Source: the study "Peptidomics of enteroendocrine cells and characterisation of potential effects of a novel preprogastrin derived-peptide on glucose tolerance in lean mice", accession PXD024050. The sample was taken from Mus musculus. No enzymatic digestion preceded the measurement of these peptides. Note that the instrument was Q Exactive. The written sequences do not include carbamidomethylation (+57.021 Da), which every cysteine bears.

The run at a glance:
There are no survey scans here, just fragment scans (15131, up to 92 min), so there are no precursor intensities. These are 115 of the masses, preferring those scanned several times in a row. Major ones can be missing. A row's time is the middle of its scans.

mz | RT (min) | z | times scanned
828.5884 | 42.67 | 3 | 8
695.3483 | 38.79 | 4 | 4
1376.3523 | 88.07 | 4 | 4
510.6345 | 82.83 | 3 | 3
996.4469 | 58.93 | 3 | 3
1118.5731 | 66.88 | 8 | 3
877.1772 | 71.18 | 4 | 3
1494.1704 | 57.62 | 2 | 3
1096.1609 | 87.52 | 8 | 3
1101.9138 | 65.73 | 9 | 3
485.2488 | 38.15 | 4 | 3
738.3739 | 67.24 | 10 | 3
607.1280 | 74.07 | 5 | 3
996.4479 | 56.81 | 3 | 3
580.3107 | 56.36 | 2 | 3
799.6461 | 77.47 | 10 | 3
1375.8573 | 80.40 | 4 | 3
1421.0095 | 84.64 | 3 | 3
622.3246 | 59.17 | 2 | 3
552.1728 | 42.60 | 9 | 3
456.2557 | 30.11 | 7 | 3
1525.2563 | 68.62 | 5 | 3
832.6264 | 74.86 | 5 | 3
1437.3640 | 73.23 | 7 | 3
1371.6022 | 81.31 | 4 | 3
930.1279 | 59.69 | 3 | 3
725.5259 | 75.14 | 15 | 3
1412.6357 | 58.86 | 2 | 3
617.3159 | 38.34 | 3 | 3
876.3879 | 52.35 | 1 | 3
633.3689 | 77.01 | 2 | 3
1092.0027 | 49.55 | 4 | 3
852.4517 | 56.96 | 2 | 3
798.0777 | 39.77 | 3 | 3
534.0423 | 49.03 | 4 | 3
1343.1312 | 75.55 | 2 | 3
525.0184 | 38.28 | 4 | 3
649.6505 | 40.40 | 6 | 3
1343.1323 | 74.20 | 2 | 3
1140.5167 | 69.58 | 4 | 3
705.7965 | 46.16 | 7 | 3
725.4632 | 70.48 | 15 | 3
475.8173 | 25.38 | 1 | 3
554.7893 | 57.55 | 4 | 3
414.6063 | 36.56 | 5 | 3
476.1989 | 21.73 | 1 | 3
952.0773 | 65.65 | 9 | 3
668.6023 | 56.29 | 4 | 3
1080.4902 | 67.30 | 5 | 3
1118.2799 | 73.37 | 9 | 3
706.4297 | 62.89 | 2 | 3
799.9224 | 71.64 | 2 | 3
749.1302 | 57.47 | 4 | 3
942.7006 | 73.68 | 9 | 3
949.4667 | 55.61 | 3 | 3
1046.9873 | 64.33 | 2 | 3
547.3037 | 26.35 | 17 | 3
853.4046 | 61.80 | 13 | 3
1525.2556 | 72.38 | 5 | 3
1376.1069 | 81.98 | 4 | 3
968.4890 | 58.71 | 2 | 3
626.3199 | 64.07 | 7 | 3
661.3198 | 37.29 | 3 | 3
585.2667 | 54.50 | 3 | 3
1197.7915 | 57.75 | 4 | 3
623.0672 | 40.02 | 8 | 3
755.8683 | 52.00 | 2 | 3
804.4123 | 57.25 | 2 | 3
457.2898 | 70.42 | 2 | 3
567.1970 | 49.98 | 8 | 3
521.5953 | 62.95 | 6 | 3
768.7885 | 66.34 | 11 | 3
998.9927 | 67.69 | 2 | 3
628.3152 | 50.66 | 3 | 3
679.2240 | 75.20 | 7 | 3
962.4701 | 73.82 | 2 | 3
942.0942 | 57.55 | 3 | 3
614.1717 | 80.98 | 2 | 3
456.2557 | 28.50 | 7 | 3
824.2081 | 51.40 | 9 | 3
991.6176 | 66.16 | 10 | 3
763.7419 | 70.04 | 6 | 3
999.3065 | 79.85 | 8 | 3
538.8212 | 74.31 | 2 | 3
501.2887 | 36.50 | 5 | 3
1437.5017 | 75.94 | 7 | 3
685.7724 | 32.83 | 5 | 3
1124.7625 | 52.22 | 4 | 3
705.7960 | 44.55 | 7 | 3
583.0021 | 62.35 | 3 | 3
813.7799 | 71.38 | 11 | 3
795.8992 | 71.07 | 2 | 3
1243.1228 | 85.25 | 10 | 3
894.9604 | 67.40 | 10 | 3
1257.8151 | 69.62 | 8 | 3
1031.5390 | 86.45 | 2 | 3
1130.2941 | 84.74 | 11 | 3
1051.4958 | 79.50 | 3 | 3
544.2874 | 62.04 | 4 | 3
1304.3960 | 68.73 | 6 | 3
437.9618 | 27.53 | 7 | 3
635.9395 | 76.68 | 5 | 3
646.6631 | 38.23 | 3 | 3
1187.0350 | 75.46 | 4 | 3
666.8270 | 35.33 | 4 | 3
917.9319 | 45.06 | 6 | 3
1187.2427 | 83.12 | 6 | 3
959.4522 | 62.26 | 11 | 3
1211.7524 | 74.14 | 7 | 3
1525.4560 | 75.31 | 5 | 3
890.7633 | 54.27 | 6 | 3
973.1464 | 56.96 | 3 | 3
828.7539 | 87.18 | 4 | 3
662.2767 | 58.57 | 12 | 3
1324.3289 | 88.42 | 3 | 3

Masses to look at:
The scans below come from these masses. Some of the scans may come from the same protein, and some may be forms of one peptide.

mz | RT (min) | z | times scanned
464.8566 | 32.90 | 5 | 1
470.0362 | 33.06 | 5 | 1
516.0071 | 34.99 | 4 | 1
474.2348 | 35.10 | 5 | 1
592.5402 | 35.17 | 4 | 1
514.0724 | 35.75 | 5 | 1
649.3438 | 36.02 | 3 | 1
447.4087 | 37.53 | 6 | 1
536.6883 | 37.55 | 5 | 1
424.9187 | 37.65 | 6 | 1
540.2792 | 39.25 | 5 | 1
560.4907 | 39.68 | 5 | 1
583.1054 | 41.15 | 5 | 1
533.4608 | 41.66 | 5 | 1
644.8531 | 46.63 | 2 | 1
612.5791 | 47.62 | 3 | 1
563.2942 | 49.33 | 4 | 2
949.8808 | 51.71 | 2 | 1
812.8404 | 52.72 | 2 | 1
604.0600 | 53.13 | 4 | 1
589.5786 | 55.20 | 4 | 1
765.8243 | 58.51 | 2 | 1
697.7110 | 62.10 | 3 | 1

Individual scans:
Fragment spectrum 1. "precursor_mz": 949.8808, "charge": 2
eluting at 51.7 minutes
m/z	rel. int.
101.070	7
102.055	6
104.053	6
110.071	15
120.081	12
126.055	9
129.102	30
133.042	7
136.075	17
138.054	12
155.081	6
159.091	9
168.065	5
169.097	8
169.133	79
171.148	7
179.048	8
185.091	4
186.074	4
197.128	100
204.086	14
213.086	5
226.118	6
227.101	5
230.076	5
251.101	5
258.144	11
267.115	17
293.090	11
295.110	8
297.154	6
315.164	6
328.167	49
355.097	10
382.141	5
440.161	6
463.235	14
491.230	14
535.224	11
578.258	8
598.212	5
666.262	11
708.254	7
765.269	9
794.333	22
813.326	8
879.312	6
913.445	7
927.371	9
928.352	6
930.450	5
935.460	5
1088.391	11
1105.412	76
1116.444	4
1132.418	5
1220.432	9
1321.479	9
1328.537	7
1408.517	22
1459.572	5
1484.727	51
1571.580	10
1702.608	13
Ion assignments: y1 at 179.05, y2 at 293.09, y3 at 440.16, y5 at 708.25, y6 at 765.27, y7 at 879.31, y9 at 1105.41, y10 at 1220.43, y11 at 1321.48, y12 at 1408.52, y13 at 1571.58, y14 at 1702.61, b2 at 197.13, b3 at 328.17, b4 at 491.23, b5 at 578.26, b7 at 794.33, b12 at 1328.54, b13 at 1459.57, y9-NH3 at 1088.39, b10-H2O at 1116.44, a2 at 169.13, a4 at 463.24, int DP-CO at 185.09, int DP at 213.09, int PE at 227.10, int YS at 251.10, int MY-CO at 267.12, int MY at 295.11, int MYS at 382.14, int PENGH at 535.22, int PENGHM at 666.26, imm(E) at 102.06, imm(M) at 104.05, imm(H) at 110.07, imm(F) at 120.08, imm(C(cam)) at 133.04, imm(Y) at 136.08
Potential peptides:
- PVMYSTDPENGHMFNC (confident, 99%)
From: Glutathione S-transferase 3, mitochondrial (Mgst3, Q9CPU4)

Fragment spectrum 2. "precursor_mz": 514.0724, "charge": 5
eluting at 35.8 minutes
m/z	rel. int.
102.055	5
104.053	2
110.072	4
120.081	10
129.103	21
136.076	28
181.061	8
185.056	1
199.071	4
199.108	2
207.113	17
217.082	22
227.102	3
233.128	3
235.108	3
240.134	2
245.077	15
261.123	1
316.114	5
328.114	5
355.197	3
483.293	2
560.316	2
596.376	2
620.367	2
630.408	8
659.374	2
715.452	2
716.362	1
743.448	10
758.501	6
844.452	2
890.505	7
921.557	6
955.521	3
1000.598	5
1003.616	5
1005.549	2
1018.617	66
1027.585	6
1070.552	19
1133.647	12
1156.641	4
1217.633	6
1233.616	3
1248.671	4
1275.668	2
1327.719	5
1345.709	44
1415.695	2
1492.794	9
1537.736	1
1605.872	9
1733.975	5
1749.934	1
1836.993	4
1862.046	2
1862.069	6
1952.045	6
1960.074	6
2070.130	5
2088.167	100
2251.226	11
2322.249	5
Ion assignments: y5 at 630.41, y6 at 758.50, y7 at 921.56, y8 at 1018.62, y9 at 1133.65, y10 at 1248.67, y11 at 1345.71, y12 at 1492.79, y13 at 1605.87, y14 at 1733.98, y15 at 1862.07, y17 at 2088.17, y18 at 2251.23, y19 at 2322.25, b2 at 245.08, b3 at 316.11, y1-H2O at 129.10, y11-H2O at 1327.72, y17-H2O at 2070.13, y20-NH3^2 at 1217.63, b12-H2O at 1415.70, a2 at 217.08, int PE-CO at 199.11, int AY-CO at 207.11, int PE at 227.10, int YP-CO at 233.13, int AY at 235.11, int YP at 261.12, int PDD at 328.11, int PEK at 355.20, int PEKK at 483.29, int PEKKL at 596.38, int PEKKLF at 743.45, imm(E) at 102.06, imm(F) at 120.08, imm(Y) at 136.08
Potential peptides:
- DEAYPEKKLFPDDPYKKARQK (confident, 99%)
From: Glutathione S-transferase omega-1 (Gsto1, O09131)

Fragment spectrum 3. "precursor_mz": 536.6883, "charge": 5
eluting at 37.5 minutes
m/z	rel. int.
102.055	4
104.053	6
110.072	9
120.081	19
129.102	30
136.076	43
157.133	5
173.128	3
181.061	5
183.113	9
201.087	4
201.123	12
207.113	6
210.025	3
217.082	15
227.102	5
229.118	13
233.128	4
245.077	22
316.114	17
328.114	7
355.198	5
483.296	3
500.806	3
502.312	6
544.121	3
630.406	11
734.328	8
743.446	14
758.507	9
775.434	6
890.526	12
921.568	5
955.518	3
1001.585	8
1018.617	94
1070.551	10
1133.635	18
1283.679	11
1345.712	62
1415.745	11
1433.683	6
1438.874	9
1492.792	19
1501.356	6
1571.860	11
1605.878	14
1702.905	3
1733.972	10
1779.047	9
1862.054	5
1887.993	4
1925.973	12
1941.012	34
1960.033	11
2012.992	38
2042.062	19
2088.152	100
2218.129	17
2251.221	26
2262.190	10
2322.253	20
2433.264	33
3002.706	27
Relative to scan 2, this peptide measures about 113.08 Da heavier. Recurring here: that scan's y11, y12, y13, y14, y15, y17, y18 and y19.
Ion assignments: y4 at 502.31, y5 at 630.41, y6 at 758.51, y7 at 921.57, y8 at 1018.62, y9 at 1133.64, y11 at 1345.71, y12 at 1492.79, y13 at 1605.88, y14 at 1733.97, y15 at 1862.05, y17 at 2088.15, y18 at 2251.22, y19 at 2322.25, y21^2 at 1283.68, b2 at 229.12, y1-H2O at 129.10, y8-NH3 at 1001.59, y20-H2O at 2433.26, a2 at 201.12, int EA at 201.09, int DE-CO at 217.08, int PE at 227.10, int DE at 245.08, int DEA at 316.11, int PDD at 328.11, int PEK at 355.20, int PEKK at 483.30, int PEKKLF at 743.45, imm(E) at 102.06, imm(F) at 120.08, imm(Y) at 136.08
Potential peptides:
- LDEAYPEKKLFPDDPYKKARQK (confident, 99%)
From: Glutathione S-transferase omega-1 (Gsto1, O09131)

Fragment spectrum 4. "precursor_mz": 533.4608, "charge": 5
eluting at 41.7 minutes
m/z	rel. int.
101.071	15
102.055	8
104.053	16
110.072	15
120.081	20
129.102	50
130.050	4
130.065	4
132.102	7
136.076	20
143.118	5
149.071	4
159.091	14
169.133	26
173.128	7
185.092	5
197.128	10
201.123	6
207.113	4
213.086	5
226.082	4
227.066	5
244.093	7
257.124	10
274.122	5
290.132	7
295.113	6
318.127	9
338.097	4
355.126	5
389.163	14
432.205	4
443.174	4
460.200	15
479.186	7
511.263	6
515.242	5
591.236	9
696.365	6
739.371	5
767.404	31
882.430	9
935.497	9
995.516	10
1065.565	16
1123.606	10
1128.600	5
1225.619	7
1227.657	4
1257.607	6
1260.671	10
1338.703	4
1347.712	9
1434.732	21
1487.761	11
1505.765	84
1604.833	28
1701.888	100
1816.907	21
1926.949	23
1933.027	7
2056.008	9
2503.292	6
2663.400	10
Ion assignments: y5 at 696.37, y6 at 767.40, y7 at 882.43, y8 at 995.52, y9 at 1123.61, y10 at 1260.67, y12 at 1434.73, y13 at 1505.77, y14 at 1604.83, y15 at 1701.89, y16 at 1816.91, b2 at 318.13, b3 at 389.16, b4 at 460.20, b5 at 591.24, y1-H2O at 130.05, y13-H2O at 1487.76, y17-H2O at 1926.95, y18-NH3 at 2056.01, a2 at 290.13, a4 at 432.21, int PV-CO at 169.13, int DP-CO at 185.09, int PV at 197.13, int DP at 213.09, int QD at 244.09, int QQ at 257.12, int MAA at 274.12, imm(Q) at 101.07, imm(E) at 102.06, imm(M) at 104.05, imm(H) at 110.07, imm(Y) at 136.08, imm(W) at 159.09
Potential peptides:
- WMAAMQQDPVASSHKIDAKTYRE (confident, 99%)
From: Glutathione S-transferase omega-1 (Gsto1, O09131)

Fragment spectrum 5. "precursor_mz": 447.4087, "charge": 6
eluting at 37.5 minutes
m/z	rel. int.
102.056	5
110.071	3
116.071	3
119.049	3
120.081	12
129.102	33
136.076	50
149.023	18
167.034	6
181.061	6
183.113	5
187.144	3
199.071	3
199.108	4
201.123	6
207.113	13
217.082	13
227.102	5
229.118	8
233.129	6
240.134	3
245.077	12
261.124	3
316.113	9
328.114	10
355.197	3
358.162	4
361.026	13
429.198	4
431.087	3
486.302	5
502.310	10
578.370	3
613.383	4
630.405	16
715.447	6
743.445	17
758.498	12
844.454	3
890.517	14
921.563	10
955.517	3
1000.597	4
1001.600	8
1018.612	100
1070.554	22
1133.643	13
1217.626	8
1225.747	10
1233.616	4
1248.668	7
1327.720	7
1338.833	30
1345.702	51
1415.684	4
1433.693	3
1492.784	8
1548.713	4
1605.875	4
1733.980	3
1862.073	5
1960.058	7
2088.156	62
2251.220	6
Same neutral mass as scan 3, in a different charge state and at about the same time. Recurring here: that scan's y8, y9, y12, y13, y14, y15, y17 and y18.
Ion assignments: y4 at 502.31, y5 at 630.41, y6 at 758.50, y7 at 921.56, y8 at 1018.61, y9 at 1133.64, y10 at 1248.67, y12 at 1492.78, y13 at 1605.88, y14 at 1733.98, y15 at 1862.07, y17 at 2088.16, y18 at 2251.22, b2 at 229.12, b3 at 358.16, b4 at 429.20, y1-H2O at 129.10, y5-NH3 at 613.38, y11-H2O at 1327.72, a2 at 201.12, int PE-CO at 199.11, int DE-CO at 217.08, int PE at 227.10, int YP-CO at 233.13, int DE at 245.08, int YP at 261.12, int DEA at 316.11, int PDD at 328.11, int PEK at 355.20, int PEKKLF at 743.45, imm(E) at 102.06, imm(F) at 120.08, imm(Y) at 136.08
Potential peptides:
- LDEAYPEKKLFPDDPYKKARQK (confident, 99%)
From: Glutathione S-transferase omega-1 (Gsto1, O09131)

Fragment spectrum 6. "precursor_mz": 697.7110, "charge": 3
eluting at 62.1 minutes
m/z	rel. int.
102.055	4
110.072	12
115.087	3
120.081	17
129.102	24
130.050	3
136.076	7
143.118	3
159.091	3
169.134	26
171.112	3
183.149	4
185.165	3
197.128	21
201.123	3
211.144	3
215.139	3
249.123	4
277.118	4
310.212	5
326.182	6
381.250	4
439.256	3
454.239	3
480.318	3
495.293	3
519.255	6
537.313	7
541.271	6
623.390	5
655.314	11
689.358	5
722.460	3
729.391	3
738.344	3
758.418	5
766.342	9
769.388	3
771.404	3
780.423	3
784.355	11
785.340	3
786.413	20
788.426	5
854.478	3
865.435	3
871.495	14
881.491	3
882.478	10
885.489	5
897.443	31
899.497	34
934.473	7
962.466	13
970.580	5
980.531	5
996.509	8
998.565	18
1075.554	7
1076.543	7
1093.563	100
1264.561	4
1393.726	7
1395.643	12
Ion assignments: y3 at 326.18, y4 at 454.24, y5 at 541.27, y6 at 655.31, y7 at 784.36, y8 at 897.44, y9 at 996.51, y10 at 1093.56, b2 at 277.12, b4 at 519.26, b6 at 729.39, b7 at 786.41, b8 at 899.50, b9 at 998.57, y7-H2O at 766.34, y10-H2O at 1075.55, y10-NH3 at 1076.54, b7-NH3 at 769.39, b8-H2O at 881.49, b8-NH3 at 882.48, a2 at 249.12, a7 at 758.42, int LG-CO at 143.12, int VP-CO at 169.13, int LG at 171.11, int PL-CO at 183.15, int VP at 197.13, int PL at 211.14, int LVP at 310.21, int PLGL at 381.25, int PVLE at 439.26, int PLGLV at 480.32, imm(E) at 102.06, imm(H) at 110.07, imm(F) at 120.08
Potential peptides:
- FEKNPLGLVPVLENSQGHL (confident, 99%)
From: Glutathione S-transferase omega-1 (Gsto1, O09131)

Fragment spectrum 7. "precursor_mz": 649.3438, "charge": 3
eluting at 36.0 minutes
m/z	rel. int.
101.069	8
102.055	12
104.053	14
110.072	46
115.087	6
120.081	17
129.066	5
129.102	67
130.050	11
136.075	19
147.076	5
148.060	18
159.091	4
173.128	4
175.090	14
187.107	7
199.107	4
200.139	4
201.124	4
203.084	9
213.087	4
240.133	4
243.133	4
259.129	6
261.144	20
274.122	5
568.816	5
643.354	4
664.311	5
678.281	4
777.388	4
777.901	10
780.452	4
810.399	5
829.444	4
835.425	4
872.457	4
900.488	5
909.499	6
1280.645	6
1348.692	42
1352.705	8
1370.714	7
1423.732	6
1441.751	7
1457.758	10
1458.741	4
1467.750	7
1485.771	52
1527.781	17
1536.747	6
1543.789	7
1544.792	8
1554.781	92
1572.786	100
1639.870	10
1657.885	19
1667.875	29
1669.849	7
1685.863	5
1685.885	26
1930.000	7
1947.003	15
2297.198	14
Ion assignments: y1 at 148.06, y2 at 261.14, y7 at 810.40, y13 at 1544.79, y15^2 at 872.46, b2 at 203.08, b3 at 274.12, b7 at 780.45, b8 at 909.50, b10^2 at 568.82, b12 at 1348.69, b13 at 1485.77, b14 at 1572.79, b15 at 1685.89, y1-H2O at 130.05, y2-H2O at 243.13, y13-NH3 at 1527.78, b13-H2O at 1467.75, b14-H2O at 1554.78, b14-H2O^2 at 777.90, b15-H2O at 1667.88, a2 at 175.09, a13 at 1457.76, a15 at 1657.89, int SI-CO at 173.13, int AK at 200.14, int SI at 201.12, int PD at 213.09, imm(E) at 102.06, imm(M) at 104.05, imm(H) at 110.07
Potential peptides:
- MAAKKHLEINPDHSIIE (confident, 99%)
From: Heat shock protein HSP 90-alpha (Hsp90aa1, P07901)

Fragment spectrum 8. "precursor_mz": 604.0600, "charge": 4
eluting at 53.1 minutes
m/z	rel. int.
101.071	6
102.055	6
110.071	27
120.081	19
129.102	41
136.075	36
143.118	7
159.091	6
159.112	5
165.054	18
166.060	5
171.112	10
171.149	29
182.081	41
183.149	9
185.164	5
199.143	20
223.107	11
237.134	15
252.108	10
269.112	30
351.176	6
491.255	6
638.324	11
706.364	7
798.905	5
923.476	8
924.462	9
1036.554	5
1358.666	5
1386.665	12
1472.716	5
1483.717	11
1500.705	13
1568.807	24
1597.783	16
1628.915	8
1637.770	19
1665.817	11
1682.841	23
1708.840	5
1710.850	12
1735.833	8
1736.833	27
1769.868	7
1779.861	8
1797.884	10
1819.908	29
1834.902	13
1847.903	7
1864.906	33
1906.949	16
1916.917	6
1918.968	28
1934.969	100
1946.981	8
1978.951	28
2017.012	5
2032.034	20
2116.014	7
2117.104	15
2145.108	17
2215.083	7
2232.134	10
Ion assignments: y1 at 182.08, y2 at 269.11, y14 at 1864.91, y15 at 1978.95, y16 at 2116.01, y17 at 2215.08, b2 at 199.14, b15 at 1934.97, b16 at 2032.03, b17 at 2145.11, b18 at 2232.13, a2 at 171.15, a17 at 2117.10, int VH at 237.13, int HN at 252.11, int VHN at 351.18, imm(Q) at 101.07, imm(E) at 102.06, imm(H) at 110.07, imm(Y) at 136.08, imm(W) at 159.09
Potential peptides:
- VVVHNPSRPWWERYQPISY (fairly confident, 90%)
From: Pancreatic alpha-amylase 2a5 (Amy2a5, P00688)

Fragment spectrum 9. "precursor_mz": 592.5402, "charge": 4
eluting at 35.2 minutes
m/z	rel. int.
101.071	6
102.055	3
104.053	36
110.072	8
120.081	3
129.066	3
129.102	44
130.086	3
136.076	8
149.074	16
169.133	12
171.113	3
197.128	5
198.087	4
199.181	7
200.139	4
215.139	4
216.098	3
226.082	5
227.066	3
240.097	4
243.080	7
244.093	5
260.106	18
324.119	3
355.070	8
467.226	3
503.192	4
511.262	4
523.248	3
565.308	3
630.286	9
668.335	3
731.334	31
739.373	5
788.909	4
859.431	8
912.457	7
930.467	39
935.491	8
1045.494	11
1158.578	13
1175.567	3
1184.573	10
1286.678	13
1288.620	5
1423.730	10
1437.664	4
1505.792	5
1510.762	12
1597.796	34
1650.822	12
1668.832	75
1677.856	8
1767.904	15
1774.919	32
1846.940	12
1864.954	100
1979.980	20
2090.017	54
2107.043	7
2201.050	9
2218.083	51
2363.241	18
Ion assignments: y3 at 467.23, y4 at 630.29, y5 at 731.33, y6 at 859.43, y7 at 930.47, y8 at 1045.49, y8^2 at 523.25, y9 at 1158.58, y10 at 1286.68, y11 at 1423.73, y12 at 1510.76, y13 at 1597.80, y14 at 1668.83, y15 at 1767.90, y16 at 1864.95, y17 at 1979.98, b2 at 260.11, b4 at 503.19, y7-H2O at 912.46, y14-H2O at 1650.82, y16-H2O at 1846.94, y18-H2O at 2090.02, y19-H2O at 2218.08, b2-NH3 at 243.08, int PV-CO at 169.13, int VA at 171.11, int PV at 197.13, int AK at 200.14, int QD-CO at 216.10, int QD at 244.09, imm(Q) at 101.07, imm(E) at 102.06, imm(M) at 104.05, imm(H) at 110.07, imm(Y) at 136.08
Potential peptides:
- MQQDPVASSHKIDAKTYREY (confident, 99%)
From: Glutathione S-transferase omega-1 (Gsto1, O09131)

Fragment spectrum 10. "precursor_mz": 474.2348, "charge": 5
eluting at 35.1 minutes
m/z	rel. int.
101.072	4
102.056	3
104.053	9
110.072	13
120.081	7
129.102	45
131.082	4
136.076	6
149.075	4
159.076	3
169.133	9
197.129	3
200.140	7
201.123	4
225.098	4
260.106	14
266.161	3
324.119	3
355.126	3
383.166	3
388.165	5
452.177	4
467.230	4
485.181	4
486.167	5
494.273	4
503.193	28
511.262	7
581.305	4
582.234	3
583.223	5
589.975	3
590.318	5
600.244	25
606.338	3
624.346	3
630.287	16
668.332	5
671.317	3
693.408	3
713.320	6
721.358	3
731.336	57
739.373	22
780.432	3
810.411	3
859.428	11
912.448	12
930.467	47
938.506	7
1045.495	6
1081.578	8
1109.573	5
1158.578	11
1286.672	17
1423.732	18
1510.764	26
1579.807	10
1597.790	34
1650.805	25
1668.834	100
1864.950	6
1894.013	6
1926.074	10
Same neutral mass as scan 9, at another charge and at about the same time. Recurring here: scan 9's y8, y9, y10, y11, y12, y13, y14 and y16.
Ion assignments: y3 at 467.23, y4 at 630.29, y5 at 731.34, y6 at 859.43, y7 at 930.47, y8 at 1045.50, y9 at 1158.58, y10 at 1286.67, y11 at 1423.73, y12 at 1510.76, y13 at 1597.79, y14 at 1668.83, y15^3 at 589.98, y16 at 1864.95, b2 at 260.11, b3 at 388.17, b4 at 503.19, b5 at 600.24, y5-H2O at 713.32, y7-H2O at 912.45, b4-H2O at 485.18, b4-NH3 at 486.17, b5-H2O at 582.23, b5-NH3 at 583.22, int AS-CO at 131.08, int AS at 159.08, int PV-CO at 169.13, int PV at 197.13, int AK at 200.14, int SH at 225.10, int HK at 266.16, int ASSH at 383.17, int HKID at 494.27, imm(Q) at 101.07, imm(E) at 102.06, imm(M) at 104.05, imm(H) at 110.07, imm(Y) at 136.08
Potential peptides:
- MQQDPVASSHKIDAKTYREY (confident, 99%)
From: Glutathione S-transferase omega-1 (Gsto1, O09131)

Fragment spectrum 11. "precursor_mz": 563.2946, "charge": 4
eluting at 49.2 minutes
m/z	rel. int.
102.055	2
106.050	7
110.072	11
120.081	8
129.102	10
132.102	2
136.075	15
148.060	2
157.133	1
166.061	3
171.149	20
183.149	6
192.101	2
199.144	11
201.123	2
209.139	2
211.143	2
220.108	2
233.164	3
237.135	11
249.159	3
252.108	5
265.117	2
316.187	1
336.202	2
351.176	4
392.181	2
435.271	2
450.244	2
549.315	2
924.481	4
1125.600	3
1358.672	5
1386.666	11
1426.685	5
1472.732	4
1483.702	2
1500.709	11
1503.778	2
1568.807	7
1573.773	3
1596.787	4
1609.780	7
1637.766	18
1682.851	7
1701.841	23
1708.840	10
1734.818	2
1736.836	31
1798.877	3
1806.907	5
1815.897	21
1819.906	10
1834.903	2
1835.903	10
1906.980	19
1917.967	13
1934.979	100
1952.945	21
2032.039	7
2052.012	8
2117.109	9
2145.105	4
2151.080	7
Relative to scan 8, this peptide measures about 163.06 Da lighter. The peaks in common include scan 8's b2, b15, b16 and b17. Shifted by that mass: that scan's y2 to 106.05 (y1 here), y14 to 1701.84 (y13 here), y15 to 1815.90 (y14 here), y16 to 1952.95 (y15 here), y17 to 2052.01 (y16 here).
Ion assignments: y1 at 106.05, y3 at 316.19, y13 at 1701.84, y14 at 1815.90, y15 at 1952.95, y16 at 2052.01, y17 at 2151.08, b2 at 199.14, b4 at 435.27, b5 at 549.32, b14 at 1806.91, b15 at 1934.98, b16 at 2032.04, b17 at 2145.11, y2-H2O at 201.12, y14-NH3 at 1798.88, b15-NH3 at 1917.97, a2 at 171.15, a15 at 1906.98, a17 at 2117.11, int PI-CO at 183.15, int VH-CO at 209.14, int PI at 211.14, int VH at 237.14, int HN at 252.11, int VVH at 336.20, int VHN at 351.18, int VVHN at 450.24, imm(E) at 102.06, imm(H) at 110.07, imm(Y) at 136.08
Potential peptides:
- VVVHNPSRPWWERYQPIS (confident, 99%)
From: Pancreatic alpha-amylase 2a5 (Amy2a5, P00688)

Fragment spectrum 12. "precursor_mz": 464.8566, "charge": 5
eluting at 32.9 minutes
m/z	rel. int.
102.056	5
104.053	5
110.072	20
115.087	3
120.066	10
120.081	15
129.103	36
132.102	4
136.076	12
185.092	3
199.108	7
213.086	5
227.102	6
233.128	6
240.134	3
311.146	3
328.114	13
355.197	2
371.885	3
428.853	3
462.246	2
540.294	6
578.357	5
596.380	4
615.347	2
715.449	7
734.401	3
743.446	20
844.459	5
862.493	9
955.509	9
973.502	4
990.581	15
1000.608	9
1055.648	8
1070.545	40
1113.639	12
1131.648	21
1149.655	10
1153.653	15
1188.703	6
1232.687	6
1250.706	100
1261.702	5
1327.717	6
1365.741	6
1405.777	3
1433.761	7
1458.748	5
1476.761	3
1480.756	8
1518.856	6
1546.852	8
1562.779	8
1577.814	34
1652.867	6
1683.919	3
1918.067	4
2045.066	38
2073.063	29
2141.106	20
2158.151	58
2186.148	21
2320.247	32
Ion assignments: y1 at 120.07, y6 at 734.40, y7 at 862.49, y8 at 990.58, y9 at 1153.65, y10 at 1250.71, y11 at 1365.74, y12 at 1480.76, y13 at 1577.81, b2 at 227.10, b3 at 355.20, b5 at 596.38, b6 at 743.45, b8 at 955.51, b9 at 1070.55, b12 at 1458.75, y1-H2O at 102.06, y10-H2O at 1232.69, b5-H2O at 578.36, a2 at 199.11, a6 at 715.45, precursor at 2320.25, int PD-CO at 185.09, int PD at 213.09, int PDD at 328.11, imm(M) at 104.05, imm(F) at 120.08, imm(Y) at 136.08
Potential peptides:
- PEKKLFPDDPYKKARQKMT (confident, 99%)
From: Glutathione S-transferase omega-1 (Gsto1, O09131)

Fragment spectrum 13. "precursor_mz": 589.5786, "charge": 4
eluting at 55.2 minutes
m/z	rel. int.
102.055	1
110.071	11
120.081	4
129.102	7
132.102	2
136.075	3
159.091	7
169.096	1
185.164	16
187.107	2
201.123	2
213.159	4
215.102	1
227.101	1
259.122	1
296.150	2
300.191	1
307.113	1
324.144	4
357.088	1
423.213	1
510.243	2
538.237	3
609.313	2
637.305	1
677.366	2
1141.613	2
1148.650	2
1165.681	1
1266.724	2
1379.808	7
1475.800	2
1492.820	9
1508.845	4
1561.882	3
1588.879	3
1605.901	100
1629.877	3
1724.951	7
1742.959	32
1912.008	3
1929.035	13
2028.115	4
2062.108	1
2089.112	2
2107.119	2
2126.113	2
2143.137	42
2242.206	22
Ion assignments: y1 at 132.10, y3 at 300.19, y10 at 1165.68, y11 at 1266.72, y12 at 1379.81, y13 at 1508.85, y14 at 1605.90, y15 at 1742.96, y16 at 1929.04, y17 at 2028.12, y18 at 2143.14, y19 at 2242.21, b2 at 213.16, y10-NH3 at 1148.65, y14-NH3 at 1588.88, y15-H2O at 1724.95, y16-NH3 at 1912.01, y18-NH3 at 2126.11, a2 at 185.16, int PA at 169.10, int VD-CO at 187.11, int SL at 201.12, int VD at 215.10, int PE at 227.10, int WH-CO at 296.15, int WH at 324.14, int VWH at 423.21, int DVWH at 538.24, imm(E) at 102.06, imm(H) at 110.07, imm(W) at 159.09
Potential peptides:
- IVDVWHPELTPQQRRSLPAI (confident, 99%)
From: Aspartyl/asparaginyl beta-hydroxylase (Asph, Q8BSY0)

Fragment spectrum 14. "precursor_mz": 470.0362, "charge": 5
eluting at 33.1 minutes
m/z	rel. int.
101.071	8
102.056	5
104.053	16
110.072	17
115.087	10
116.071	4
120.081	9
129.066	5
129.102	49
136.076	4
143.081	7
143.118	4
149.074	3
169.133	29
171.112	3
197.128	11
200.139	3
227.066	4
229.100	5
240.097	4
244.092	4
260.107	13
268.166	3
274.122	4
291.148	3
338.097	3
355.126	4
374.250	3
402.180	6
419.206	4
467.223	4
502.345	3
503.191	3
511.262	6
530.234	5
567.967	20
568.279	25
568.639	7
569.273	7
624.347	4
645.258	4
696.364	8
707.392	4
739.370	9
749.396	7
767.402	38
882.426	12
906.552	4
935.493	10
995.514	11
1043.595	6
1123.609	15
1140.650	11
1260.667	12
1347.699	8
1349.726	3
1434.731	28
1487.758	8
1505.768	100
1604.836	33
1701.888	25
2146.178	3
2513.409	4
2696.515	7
Relative to scan 4, this peptide measures about 317.12 Da lighter. Shared peaks include scan 4's y7, y8, y9, y10, y12, y13, y14 and y15. Shifted by that mass: scan 4's b4 to 143.08 (b2 here).
Ion assignments: y3 at 467.22, y5 at 696.36, y6 at 767.40, y7 at 882.43, y8 at 995.51, y9 at 1123.61, y10 at 1260.67, y11 at 1347.70, y12 at 1434.73, y13 at 1505.77, y14 at 1604.84, y15 at 1701.89, y15^3 at 567.97, b2 at 143.08, b3 at 274.12, b4 at 402.18, b5 at 530.23, b6 at 645.26, y6-H2O at 749.40, y13-H2O at 1487.76, a2 at 115.09, int VA-CO at 143.12, int PV-CO at 169.13, int VA at 171.11, int PV at 197.13, int AK at 200.14, int QD at 244.09, int MQ at 260.11, int PVA at 268.17, int MQQD at 503.19, imm(Q) at 101.07, imm(E) at 102.06, imm(M) at 104.05, imm(H) at 110.07, imm(Y) at 136.08
Potential peptides:
- AAMQQDPVASSHKIDAKTYRE (confident, 99%)
From: Glutathione S-transferase omega-1 (Gsto1, O09131)

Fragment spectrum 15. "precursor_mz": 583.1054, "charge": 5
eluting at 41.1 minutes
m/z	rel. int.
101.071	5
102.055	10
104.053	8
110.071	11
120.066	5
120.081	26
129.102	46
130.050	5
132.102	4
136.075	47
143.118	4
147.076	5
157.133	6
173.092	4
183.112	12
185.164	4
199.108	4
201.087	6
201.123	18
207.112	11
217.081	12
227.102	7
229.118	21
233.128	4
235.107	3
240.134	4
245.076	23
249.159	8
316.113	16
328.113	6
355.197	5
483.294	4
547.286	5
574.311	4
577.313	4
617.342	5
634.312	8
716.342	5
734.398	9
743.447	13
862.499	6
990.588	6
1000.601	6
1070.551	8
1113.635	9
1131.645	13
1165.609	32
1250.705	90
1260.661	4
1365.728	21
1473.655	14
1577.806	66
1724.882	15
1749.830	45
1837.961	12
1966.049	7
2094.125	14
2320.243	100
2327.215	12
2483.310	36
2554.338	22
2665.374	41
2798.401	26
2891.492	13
Compared with scan 5, this peptide measures about 232.08 Da heavier. Shared peaks include scan 5's b2. Moved by the same mass: that scan's y4 to 734.40 (y6 here), y5 to 862.50 (y7 here), y6 to 990.59 (y8 here), y8 to 1250.71 (y10 here), y9 to 1365.73 (y11 here).
Ion assignments: y1 at 120.07, y6 at 734.40, y7 at 862.50, y8 at 990.59, y10 at 1250.71, y11 at 1365.73, y13 at 1577.81, y14 at 1724.88, y15 at 1837.96, y16 at 1966.05, y17 at 2094.13, y19 at 2320.24, y20 at 2483.31, y21 at 2554.34, y23 at 2798.40, b2 at 229.12, y1-H2O at 102.06, y10-NH3^2 at 617.34, y22-H2O at 2665.37, a2 at 201.12, int EA-CO at 173.09, int PE-CO at 199.11, int EA at 201.09, int AY-CO at 207.11, int DE-CO at 217.08, int PE at 227.10, int AY at 235.11, int DE at 245.08, int DEA at 316.11, int PDD at 328.11, int PEK at 355.20, int PEKK at 483.29, int PEKKLF at 743.45, imm(Q) at 101.07, imm(M) at 104.05, imm(F) at 120.08, imm(Y) at 136.08
Potential peptides:
- LDEAYPEKKLFPDDPYKKARQKMT (confident, 99%)
From: Glutathione S-transferase omega-1 (Gsto1, O09131)

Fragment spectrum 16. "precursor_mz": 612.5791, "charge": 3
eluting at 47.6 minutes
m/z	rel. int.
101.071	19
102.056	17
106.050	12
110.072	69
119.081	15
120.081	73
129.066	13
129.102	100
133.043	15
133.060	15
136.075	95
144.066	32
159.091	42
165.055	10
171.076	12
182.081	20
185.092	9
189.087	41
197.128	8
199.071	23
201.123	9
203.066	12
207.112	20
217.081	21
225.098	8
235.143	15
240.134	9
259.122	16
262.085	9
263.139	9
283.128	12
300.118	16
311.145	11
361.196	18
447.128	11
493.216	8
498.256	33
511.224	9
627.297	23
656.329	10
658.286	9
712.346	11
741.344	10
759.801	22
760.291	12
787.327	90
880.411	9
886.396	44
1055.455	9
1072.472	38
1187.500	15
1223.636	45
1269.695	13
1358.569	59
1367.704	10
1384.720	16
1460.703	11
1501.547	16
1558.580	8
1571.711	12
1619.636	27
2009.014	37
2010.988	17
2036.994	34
Ion assignments: y2 at 361.20, y3 at 498.26, y4 at 627.30, y5 at 787.33, y6 at 886.40, y7 at 1072.47, y8 at 1187.50, y10 at 1358.57, y11^2 at 759.80, y12 at 1619.64, b2 at 217.08, y7-NH3 at 1055.46, b2-H2O at 199.07, b3-H2O at 300.12, a2 at 189.09, int TC at 262.09, int CGND at 447.13, imm(E) at 102.06, imm(H) at 110.07, imm(C(cam)) at 133.04, imm(W) at 159.09
Potential peptides:
- DTTCGNDWVCEHRW (confident, 99%)
From: Pancreatic alpha-amylase 2a5 (Amy2a5, P00688)

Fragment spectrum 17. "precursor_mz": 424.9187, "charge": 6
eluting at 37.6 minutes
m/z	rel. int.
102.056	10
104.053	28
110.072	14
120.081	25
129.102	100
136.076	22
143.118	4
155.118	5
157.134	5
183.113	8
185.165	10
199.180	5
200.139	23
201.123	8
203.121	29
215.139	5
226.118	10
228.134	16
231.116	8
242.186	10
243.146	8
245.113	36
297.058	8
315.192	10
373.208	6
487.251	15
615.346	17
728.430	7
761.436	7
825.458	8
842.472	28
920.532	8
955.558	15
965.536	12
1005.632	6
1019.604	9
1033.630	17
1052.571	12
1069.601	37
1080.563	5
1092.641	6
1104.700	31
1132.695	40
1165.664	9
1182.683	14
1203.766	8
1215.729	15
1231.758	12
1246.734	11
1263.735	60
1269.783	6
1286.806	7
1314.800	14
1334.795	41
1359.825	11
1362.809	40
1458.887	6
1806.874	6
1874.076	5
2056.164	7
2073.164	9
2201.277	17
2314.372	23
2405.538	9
Ion assignments: y2 at 245.11, y3 at 373.21, y4 at 487.25, y5 at 615.35, y6 at 728.43, y7 at 842.47, y8 at 955.56, y9 at 1069.60, y10 at 1182.68, y19 at 2201.28, y20 at 2314.37, b2 at 231.12, b11 at 1263.74, b12 at 1362.81, y9-NH3 at 1052.57, y10-NH3 at 1165.66, y18-NH3 at 2056.16, y19-NH3^2 at 1092.64, a2 at 203.12, int KA at 200.14, int IN at 228.13, int LK at 242.19, int KN at 243.15, imm(E) at 102.06, imm(M) at 104.05, imm(H) at 110.07
Potential peptides:
- MVLKAKGIRHEVININLKNKPE (confident, 99%)
From: Glutathione S-transferase omega-1 (Gsto1, O09131)

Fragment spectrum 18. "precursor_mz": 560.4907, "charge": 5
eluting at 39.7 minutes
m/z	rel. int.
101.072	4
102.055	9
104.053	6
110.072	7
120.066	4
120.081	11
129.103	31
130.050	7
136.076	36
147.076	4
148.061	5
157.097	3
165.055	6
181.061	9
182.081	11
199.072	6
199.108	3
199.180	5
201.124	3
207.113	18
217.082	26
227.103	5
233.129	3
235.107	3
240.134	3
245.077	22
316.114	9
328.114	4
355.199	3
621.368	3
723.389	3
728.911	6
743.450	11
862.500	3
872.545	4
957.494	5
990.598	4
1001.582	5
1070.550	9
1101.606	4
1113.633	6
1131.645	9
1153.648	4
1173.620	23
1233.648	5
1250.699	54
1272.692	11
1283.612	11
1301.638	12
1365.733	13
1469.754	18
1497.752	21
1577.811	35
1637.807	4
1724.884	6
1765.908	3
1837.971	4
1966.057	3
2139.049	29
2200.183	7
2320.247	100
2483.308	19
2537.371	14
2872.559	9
Compared with scan 15, this peptide measures about 113.07 Da lighter. Shared peaks include that scan's y10, y11, y13, y14, y15, y16, y19 and y20.
Ion assignments: y1 at 120.07, y7 at 862.50, y8 at 990.60, y9 at 1153.65, y10 at 1250.70, y11 at 1365.73, y13 at 1577.81, y14 at 1724.88, y15 at 1837.97, y16 at 1966.06, y19 at 2320.25, y20 at 2483.31, b2 at 245.08, b3 at 316.11, y1-H2O at 102.06, y20-NH3^2 at 1233.65, b11-NH3 at 1301.64, a2 at 217.08, int PE-CO at 199.11, int AY-CO at 207.11, int PE at 227.10, int AY at 235.11, int PDD at 328.11, int PEK at 355.20, int PEKKLF at 743.45, imm(Q) at 101.07, imm(M) at 104.05, imm(F) at 120.08, imm(Y) at 136.08
Potential peptides:
- DEAYPEKKLFPDDPYKKARQKMT (confident, 99%)
From: Glutathione S-transferase omega-1 (Gsto1, O09131)

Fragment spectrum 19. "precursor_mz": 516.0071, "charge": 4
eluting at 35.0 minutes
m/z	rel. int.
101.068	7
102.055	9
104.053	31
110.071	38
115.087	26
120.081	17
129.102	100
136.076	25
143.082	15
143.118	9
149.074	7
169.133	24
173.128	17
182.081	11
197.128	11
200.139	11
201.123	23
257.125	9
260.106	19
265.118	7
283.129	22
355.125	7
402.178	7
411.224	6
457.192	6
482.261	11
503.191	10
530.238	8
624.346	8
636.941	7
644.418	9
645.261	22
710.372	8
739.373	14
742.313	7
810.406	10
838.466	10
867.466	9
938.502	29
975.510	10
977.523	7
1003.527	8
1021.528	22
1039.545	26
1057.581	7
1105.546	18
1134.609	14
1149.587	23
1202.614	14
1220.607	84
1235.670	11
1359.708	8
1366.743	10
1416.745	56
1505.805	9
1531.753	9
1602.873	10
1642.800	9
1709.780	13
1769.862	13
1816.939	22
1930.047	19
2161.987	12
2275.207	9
Relative to scan 14, the neutral mass is about 285.15 Da lighter. The peaks in common include scan 14's b2, b4, b5 and b6. Shifted by that mass: scan 14's y3 to 182.08 (y1 here), y5 to 411.22 (y3 here), y6 to 482.26 (y4 here), y8 to 710.37 (y6 here), y9 to 838.47 (y7 here).
Ion assignments: y1 at 182.08, y2 at 283.13, y3 at 411.22, y4 at 482.26, y6 at 710.37, y7 at 838.47, y8 at 975.51, y10 at 1149.59, y13 at 1416.75, y14 at 1531.75, b2 at 143.08, b4 at 402.18, b5 at 530.24, b6 at 645.26, b7 at 742.31, y2-H2O at 265.12, y11-H2O at 1202.61, y15-NH3 at 1642.80, y16-H2O at 1769.86, a2 at 115.09, int PV-CO at 169.13, int PV at 197.13, int AK at 200.14, int QQ at 257.13, int MQ at 260.11, int MQQD at 503.19, imm(M) at 104.05, imm(H) at 110.07, imm(Y) at 136.08
Potential peptides:
- AAMQQDPVASSHKIDAKTY (confident, 99%)
From: Glutathione S-transferase omega-1 (Gsto1, O09131)

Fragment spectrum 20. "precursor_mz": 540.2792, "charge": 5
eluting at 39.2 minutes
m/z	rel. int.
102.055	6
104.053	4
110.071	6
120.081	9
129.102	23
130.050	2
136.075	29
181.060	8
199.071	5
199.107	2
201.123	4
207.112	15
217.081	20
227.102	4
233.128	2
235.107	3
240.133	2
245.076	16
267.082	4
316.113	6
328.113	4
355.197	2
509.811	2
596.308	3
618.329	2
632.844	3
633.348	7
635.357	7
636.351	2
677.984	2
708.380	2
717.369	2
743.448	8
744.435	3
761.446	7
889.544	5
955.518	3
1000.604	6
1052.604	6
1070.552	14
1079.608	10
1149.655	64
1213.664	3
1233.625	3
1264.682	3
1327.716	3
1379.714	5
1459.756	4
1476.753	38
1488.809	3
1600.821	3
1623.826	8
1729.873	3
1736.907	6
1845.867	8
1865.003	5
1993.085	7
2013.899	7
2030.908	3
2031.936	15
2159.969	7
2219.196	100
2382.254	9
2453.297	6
Against scan 18, this peptide measures about 101.06 Da lighter. The peaks in common include scan 18's b2 and b3. Moved by the same mass: scan 18's y7 to 761.45 (y6 here), y8 to 889.54 (y7 here), y9 to 1052.60 (y8 here), y10 to 1149.66 (y9 here), y11 to 1264.68 (y10 here).
Ion assignments: y5 at 633.35, y6 at 761.45, y7 at 889.54, y8 at 1052.60, y9 at 1149.66, y10 at 1264.68, y10^2 at 632.84, y11 at 1379.71, y12 at 1476.75, y13 at 1623.83, y14 at 1736.91, y15 at 1865.00, y16 at 1993.09, y18 at 2219.20, y19 at 2382.25, y20 at 2453.30, b2 at 245.08, b3 at 316.11, a2 at 217.08, int PE-CO at 199.11, int AY-CO at 207.11, int PE at 227.10, int AY at 235.11, int PDD at 328.11, int PEK at 355.20, int PEKKLF at 743.45, imm(E) at 102.06, imm(M) at 104.05, imm(F) at 120.08, imm(Y) at 136.08
Potential peptides:
- DEAYPEKKLFPDDPYKKARQKM (confident, 99%)
From: Glutathione S-transferase omega-1 (Gsto1, O09131)

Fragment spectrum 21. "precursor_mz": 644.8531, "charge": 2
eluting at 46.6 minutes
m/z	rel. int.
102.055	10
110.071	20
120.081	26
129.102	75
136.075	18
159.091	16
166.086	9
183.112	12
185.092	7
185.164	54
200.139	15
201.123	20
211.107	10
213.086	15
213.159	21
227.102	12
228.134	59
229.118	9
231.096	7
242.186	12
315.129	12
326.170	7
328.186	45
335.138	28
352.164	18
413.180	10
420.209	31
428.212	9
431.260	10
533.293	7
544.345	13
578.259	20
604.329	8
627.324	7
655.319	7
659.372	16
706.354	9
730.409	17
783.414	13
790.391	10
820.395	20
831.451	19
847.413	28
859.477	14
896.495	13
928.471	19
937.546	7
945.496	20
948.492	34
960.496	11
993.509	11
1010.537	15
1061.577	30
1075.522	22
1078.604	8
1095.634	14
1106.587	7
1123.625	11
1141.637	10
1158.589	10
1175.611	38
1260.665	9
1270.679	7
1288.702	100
Ion assignments: y1 at 166.09, y2 at 352.16, y4 at 578.26, y5 at 706.35, y6 at 820.40, y7 at 948.49, y8 at 1061.58, y9 at 1175.61, b2 at 228.13, b8 at 937.55, b9 at 1123.63, y9-NH3 at 1158.59, b2-NH3 at 211.11, b9-NH3 at 1106.59, a2 at 200.14, a9 at 1095.63, precursor at 1288.70, int PEW at 413.18, imm(E) at 102.06, imm(F) at 120.08, imm(W) at 159.09
Potential peptides:
- INLKNKPEWF (confident, 99%)
From: Glutathione S-transferase omega-1 (Gsto1, O09131)

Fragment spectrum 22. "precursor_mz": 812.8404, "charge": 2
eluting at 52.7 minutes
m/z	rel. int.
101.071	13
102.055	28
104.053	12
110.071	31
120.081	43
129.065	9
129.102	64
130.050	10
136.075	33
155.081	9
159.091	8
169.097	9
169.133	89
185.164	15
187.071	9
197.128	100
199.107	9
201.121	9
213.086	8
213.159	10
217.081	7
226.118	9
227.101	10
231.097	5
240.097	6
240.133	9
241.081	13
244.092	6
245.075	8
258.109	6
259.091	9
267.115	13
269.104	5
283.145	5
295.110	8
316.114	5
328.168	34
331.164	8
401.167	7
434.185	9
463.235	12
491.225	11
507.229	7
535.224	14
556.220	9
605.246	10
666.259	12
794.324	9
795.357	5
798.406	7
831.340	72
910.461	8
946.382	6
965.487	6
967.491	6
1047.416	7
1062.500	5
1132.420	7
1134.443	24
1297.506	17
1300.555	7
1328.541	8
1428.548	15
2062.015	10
Compared with scan 1, the neutral mass is about 274.08 Da lighter. The peaks in common include scan 1's b2, b3, b4, b7 and b12. Shifted by that mass: that scan's y7 to 605.25 (y5 here), y9 to 831.34 (y7 here), y11 to 1047.42 (y9 here), y12 to 1134.44 (y10 here), y13 to 1297.51 (y11 here).
Ion assignments: y3 at 434.19, y5 at 605.25, y7 at 831.34, y8 at 946.38, y9 at 1047.42, y10 at 1134.44, y11 at 1297.51, y12 at 1428.55, b2 at 197.13, b3 at 328.17, b4 at 491.23, b7 at 794.32, b12 at 1328.54, a2 at 169.13, a4 at 463.24, a12 at 1300.56, int PE-CO at 199.11, int DP at 213.09, int TD at 217.08, int PE at 227.10, int EN at 244.09, int MY-CO at 267.12, int HM at 269.10, int MY at 295.11, int STDP at 401.17, int PENGH at 535.22, int PENGHM at 666.26, imm(E) at 102.06, imm(M) at 104.05, imm(H) at 110.07, imm(F) at 120.08, imm(Y) at 136.08
Potential peptides:
- PVMYSTDPENGHMF (confident, 99%)
From: Glutathione S-transferase 3, mitochondrial (Mgst3, Q9CPU4)

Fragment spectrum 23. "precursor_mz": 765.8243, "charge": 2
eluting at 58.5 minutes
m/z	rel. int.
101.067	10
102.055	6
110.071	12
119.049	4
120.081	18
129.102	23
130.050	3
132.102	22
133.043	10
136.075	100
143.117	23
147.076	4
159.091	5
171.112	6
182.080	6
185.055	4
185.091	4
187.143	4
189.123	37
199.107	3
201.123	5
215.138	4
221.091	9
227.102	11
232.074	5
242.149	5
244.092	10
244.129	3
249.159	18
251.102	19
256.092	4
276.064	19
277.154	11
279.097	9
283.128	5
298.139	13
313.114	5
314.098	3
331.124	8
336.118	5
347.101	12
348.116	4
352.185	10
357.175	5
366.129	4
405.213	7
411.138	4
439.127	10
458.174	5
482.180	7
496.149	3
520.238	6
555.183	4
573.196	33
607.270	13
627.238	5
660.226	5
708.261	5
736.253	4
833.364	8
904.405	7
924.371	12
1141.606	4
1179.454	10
Ion assignments: y1 at 132.10, y2 at 189.12, y3 at 352.19, y5 at 627.24, y8 at 924.37, b2 at 277.15, b3 at 405.21, b4 at 520.24, b5 at 607.27, b7 at 833.36, b8 at 904.41, b10 at 1179.45, y2-H2O at 171.11, a2 at 249.16, int PEA at 298.14, int QDS-H2O at 313.11, int QDS at 331.12, int DYG at 336.12, int ACD at 347.10, int LQD at 357.18, int CDY at 439.13, int CDYG at 496.15, int PEACD at 573.20, int PEACDY at 736.25, imm(E) at 102.06, imm(C(cam)) at 133.04, imm(Y) at 136.08
Potential peptides:
- YLQDSPEACDYGL (confident, 99%)
From: Glutathione S-transferase omega-1 (Gsto1, O09131)

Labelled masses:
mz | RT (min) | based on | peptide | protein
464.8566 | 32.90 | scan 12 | PEKKLFPDDPYKKARQKMT | Gsto1
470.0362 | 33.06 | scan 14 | AAMQQDPVASSHKIDAKTYRE | Gsto1
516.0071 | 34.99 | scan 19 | AAMQQDPVASSHKIDAKTY | Gsto1
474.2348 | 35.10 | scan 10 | MQQDPVASSHKIDAKTYREY | Gsto1
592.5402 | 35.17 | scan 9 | MQQDPVASSHKIDAKTYREY | Gsto1
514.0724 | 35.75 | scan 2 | DEAYPEKKLFPDDPYKKARQK | Gsto1
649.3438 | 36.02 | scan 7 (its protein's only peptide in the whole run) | MAAKKHLEINPDHSIIE | Hsp90aa1 (rests on one peptide)
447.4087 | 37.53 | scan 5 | LDEAYPEKKLFPDDPYKKARQK | Gsto1
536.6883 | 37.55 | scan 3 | LDEAYPEKKLFPDDPYKKARQK | Gsto1
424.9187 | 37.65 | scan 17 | MVLKAKGIRHEVININLKNKPE | Gsto1
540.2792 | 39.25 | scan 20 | DEAYPEKKLFPDDPYKKARQKM | Gsto1
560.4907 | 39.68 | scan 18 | DEAYPEKKLFPDDPYKKARQKMT | Gsto1
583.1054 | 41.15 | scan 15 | LDEAYPEKKLFPDDPYKKARQKMT | Gsto1
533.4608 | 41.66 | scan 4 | WMAAMQQDPVASSHKIDAKTYRE | Gsto1
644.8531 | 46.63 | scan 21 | INLKNKPEWF | Gsto1
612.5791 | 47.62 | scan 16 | DTTCGNDWVCEHRW | Amy2a5
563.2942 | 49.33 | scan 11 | VVVHNPSRPWWERYQPIS | Amy2a5
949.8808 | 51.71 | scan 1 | PVMYSTDPENGHMFNC | Mgst3
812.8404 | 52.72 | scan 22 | PVMYSTDPENGHMF | Mgst3
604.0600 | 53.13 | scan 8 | VVVHNPSRPWWERYQPISY | Amy2a5
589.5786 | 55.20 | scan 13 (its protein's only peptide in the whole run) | IVDVWHPELTPQQRRSLPAI | Asph (rests on one peptide)
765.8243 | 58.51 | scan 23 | YLQDSPEACDYGL | Gsto1
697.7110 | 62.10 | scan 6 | FEKNPLGLVPVLENSQGHL | Gsto1

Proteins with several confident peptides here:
- Scans 1 and 22: 2 peptides of Glutathione S-transferase 3, mitochondrial (Mgst3, Q9CPU4). These scans cover residues 41-56 of its 153 residues.
- Scans 2, 3, 4, 5, 6, 9, 10, 12, 14, 15, 17, 18, 19, 20, 21 and 23: 14 peptides of Glutathione S-transferase omega-1 (Gsto1, O09131). These scans cover residues 40-82, 93-116, 201-224 and 228-240 of its 240 residues.
- Scans 8, 11 and 16: 3 peptides of Pancreatic alpha-amylase 2a5 (Amy2a5, P00688). These scans cover residues 64-82 and 387-400 of its 508 residues.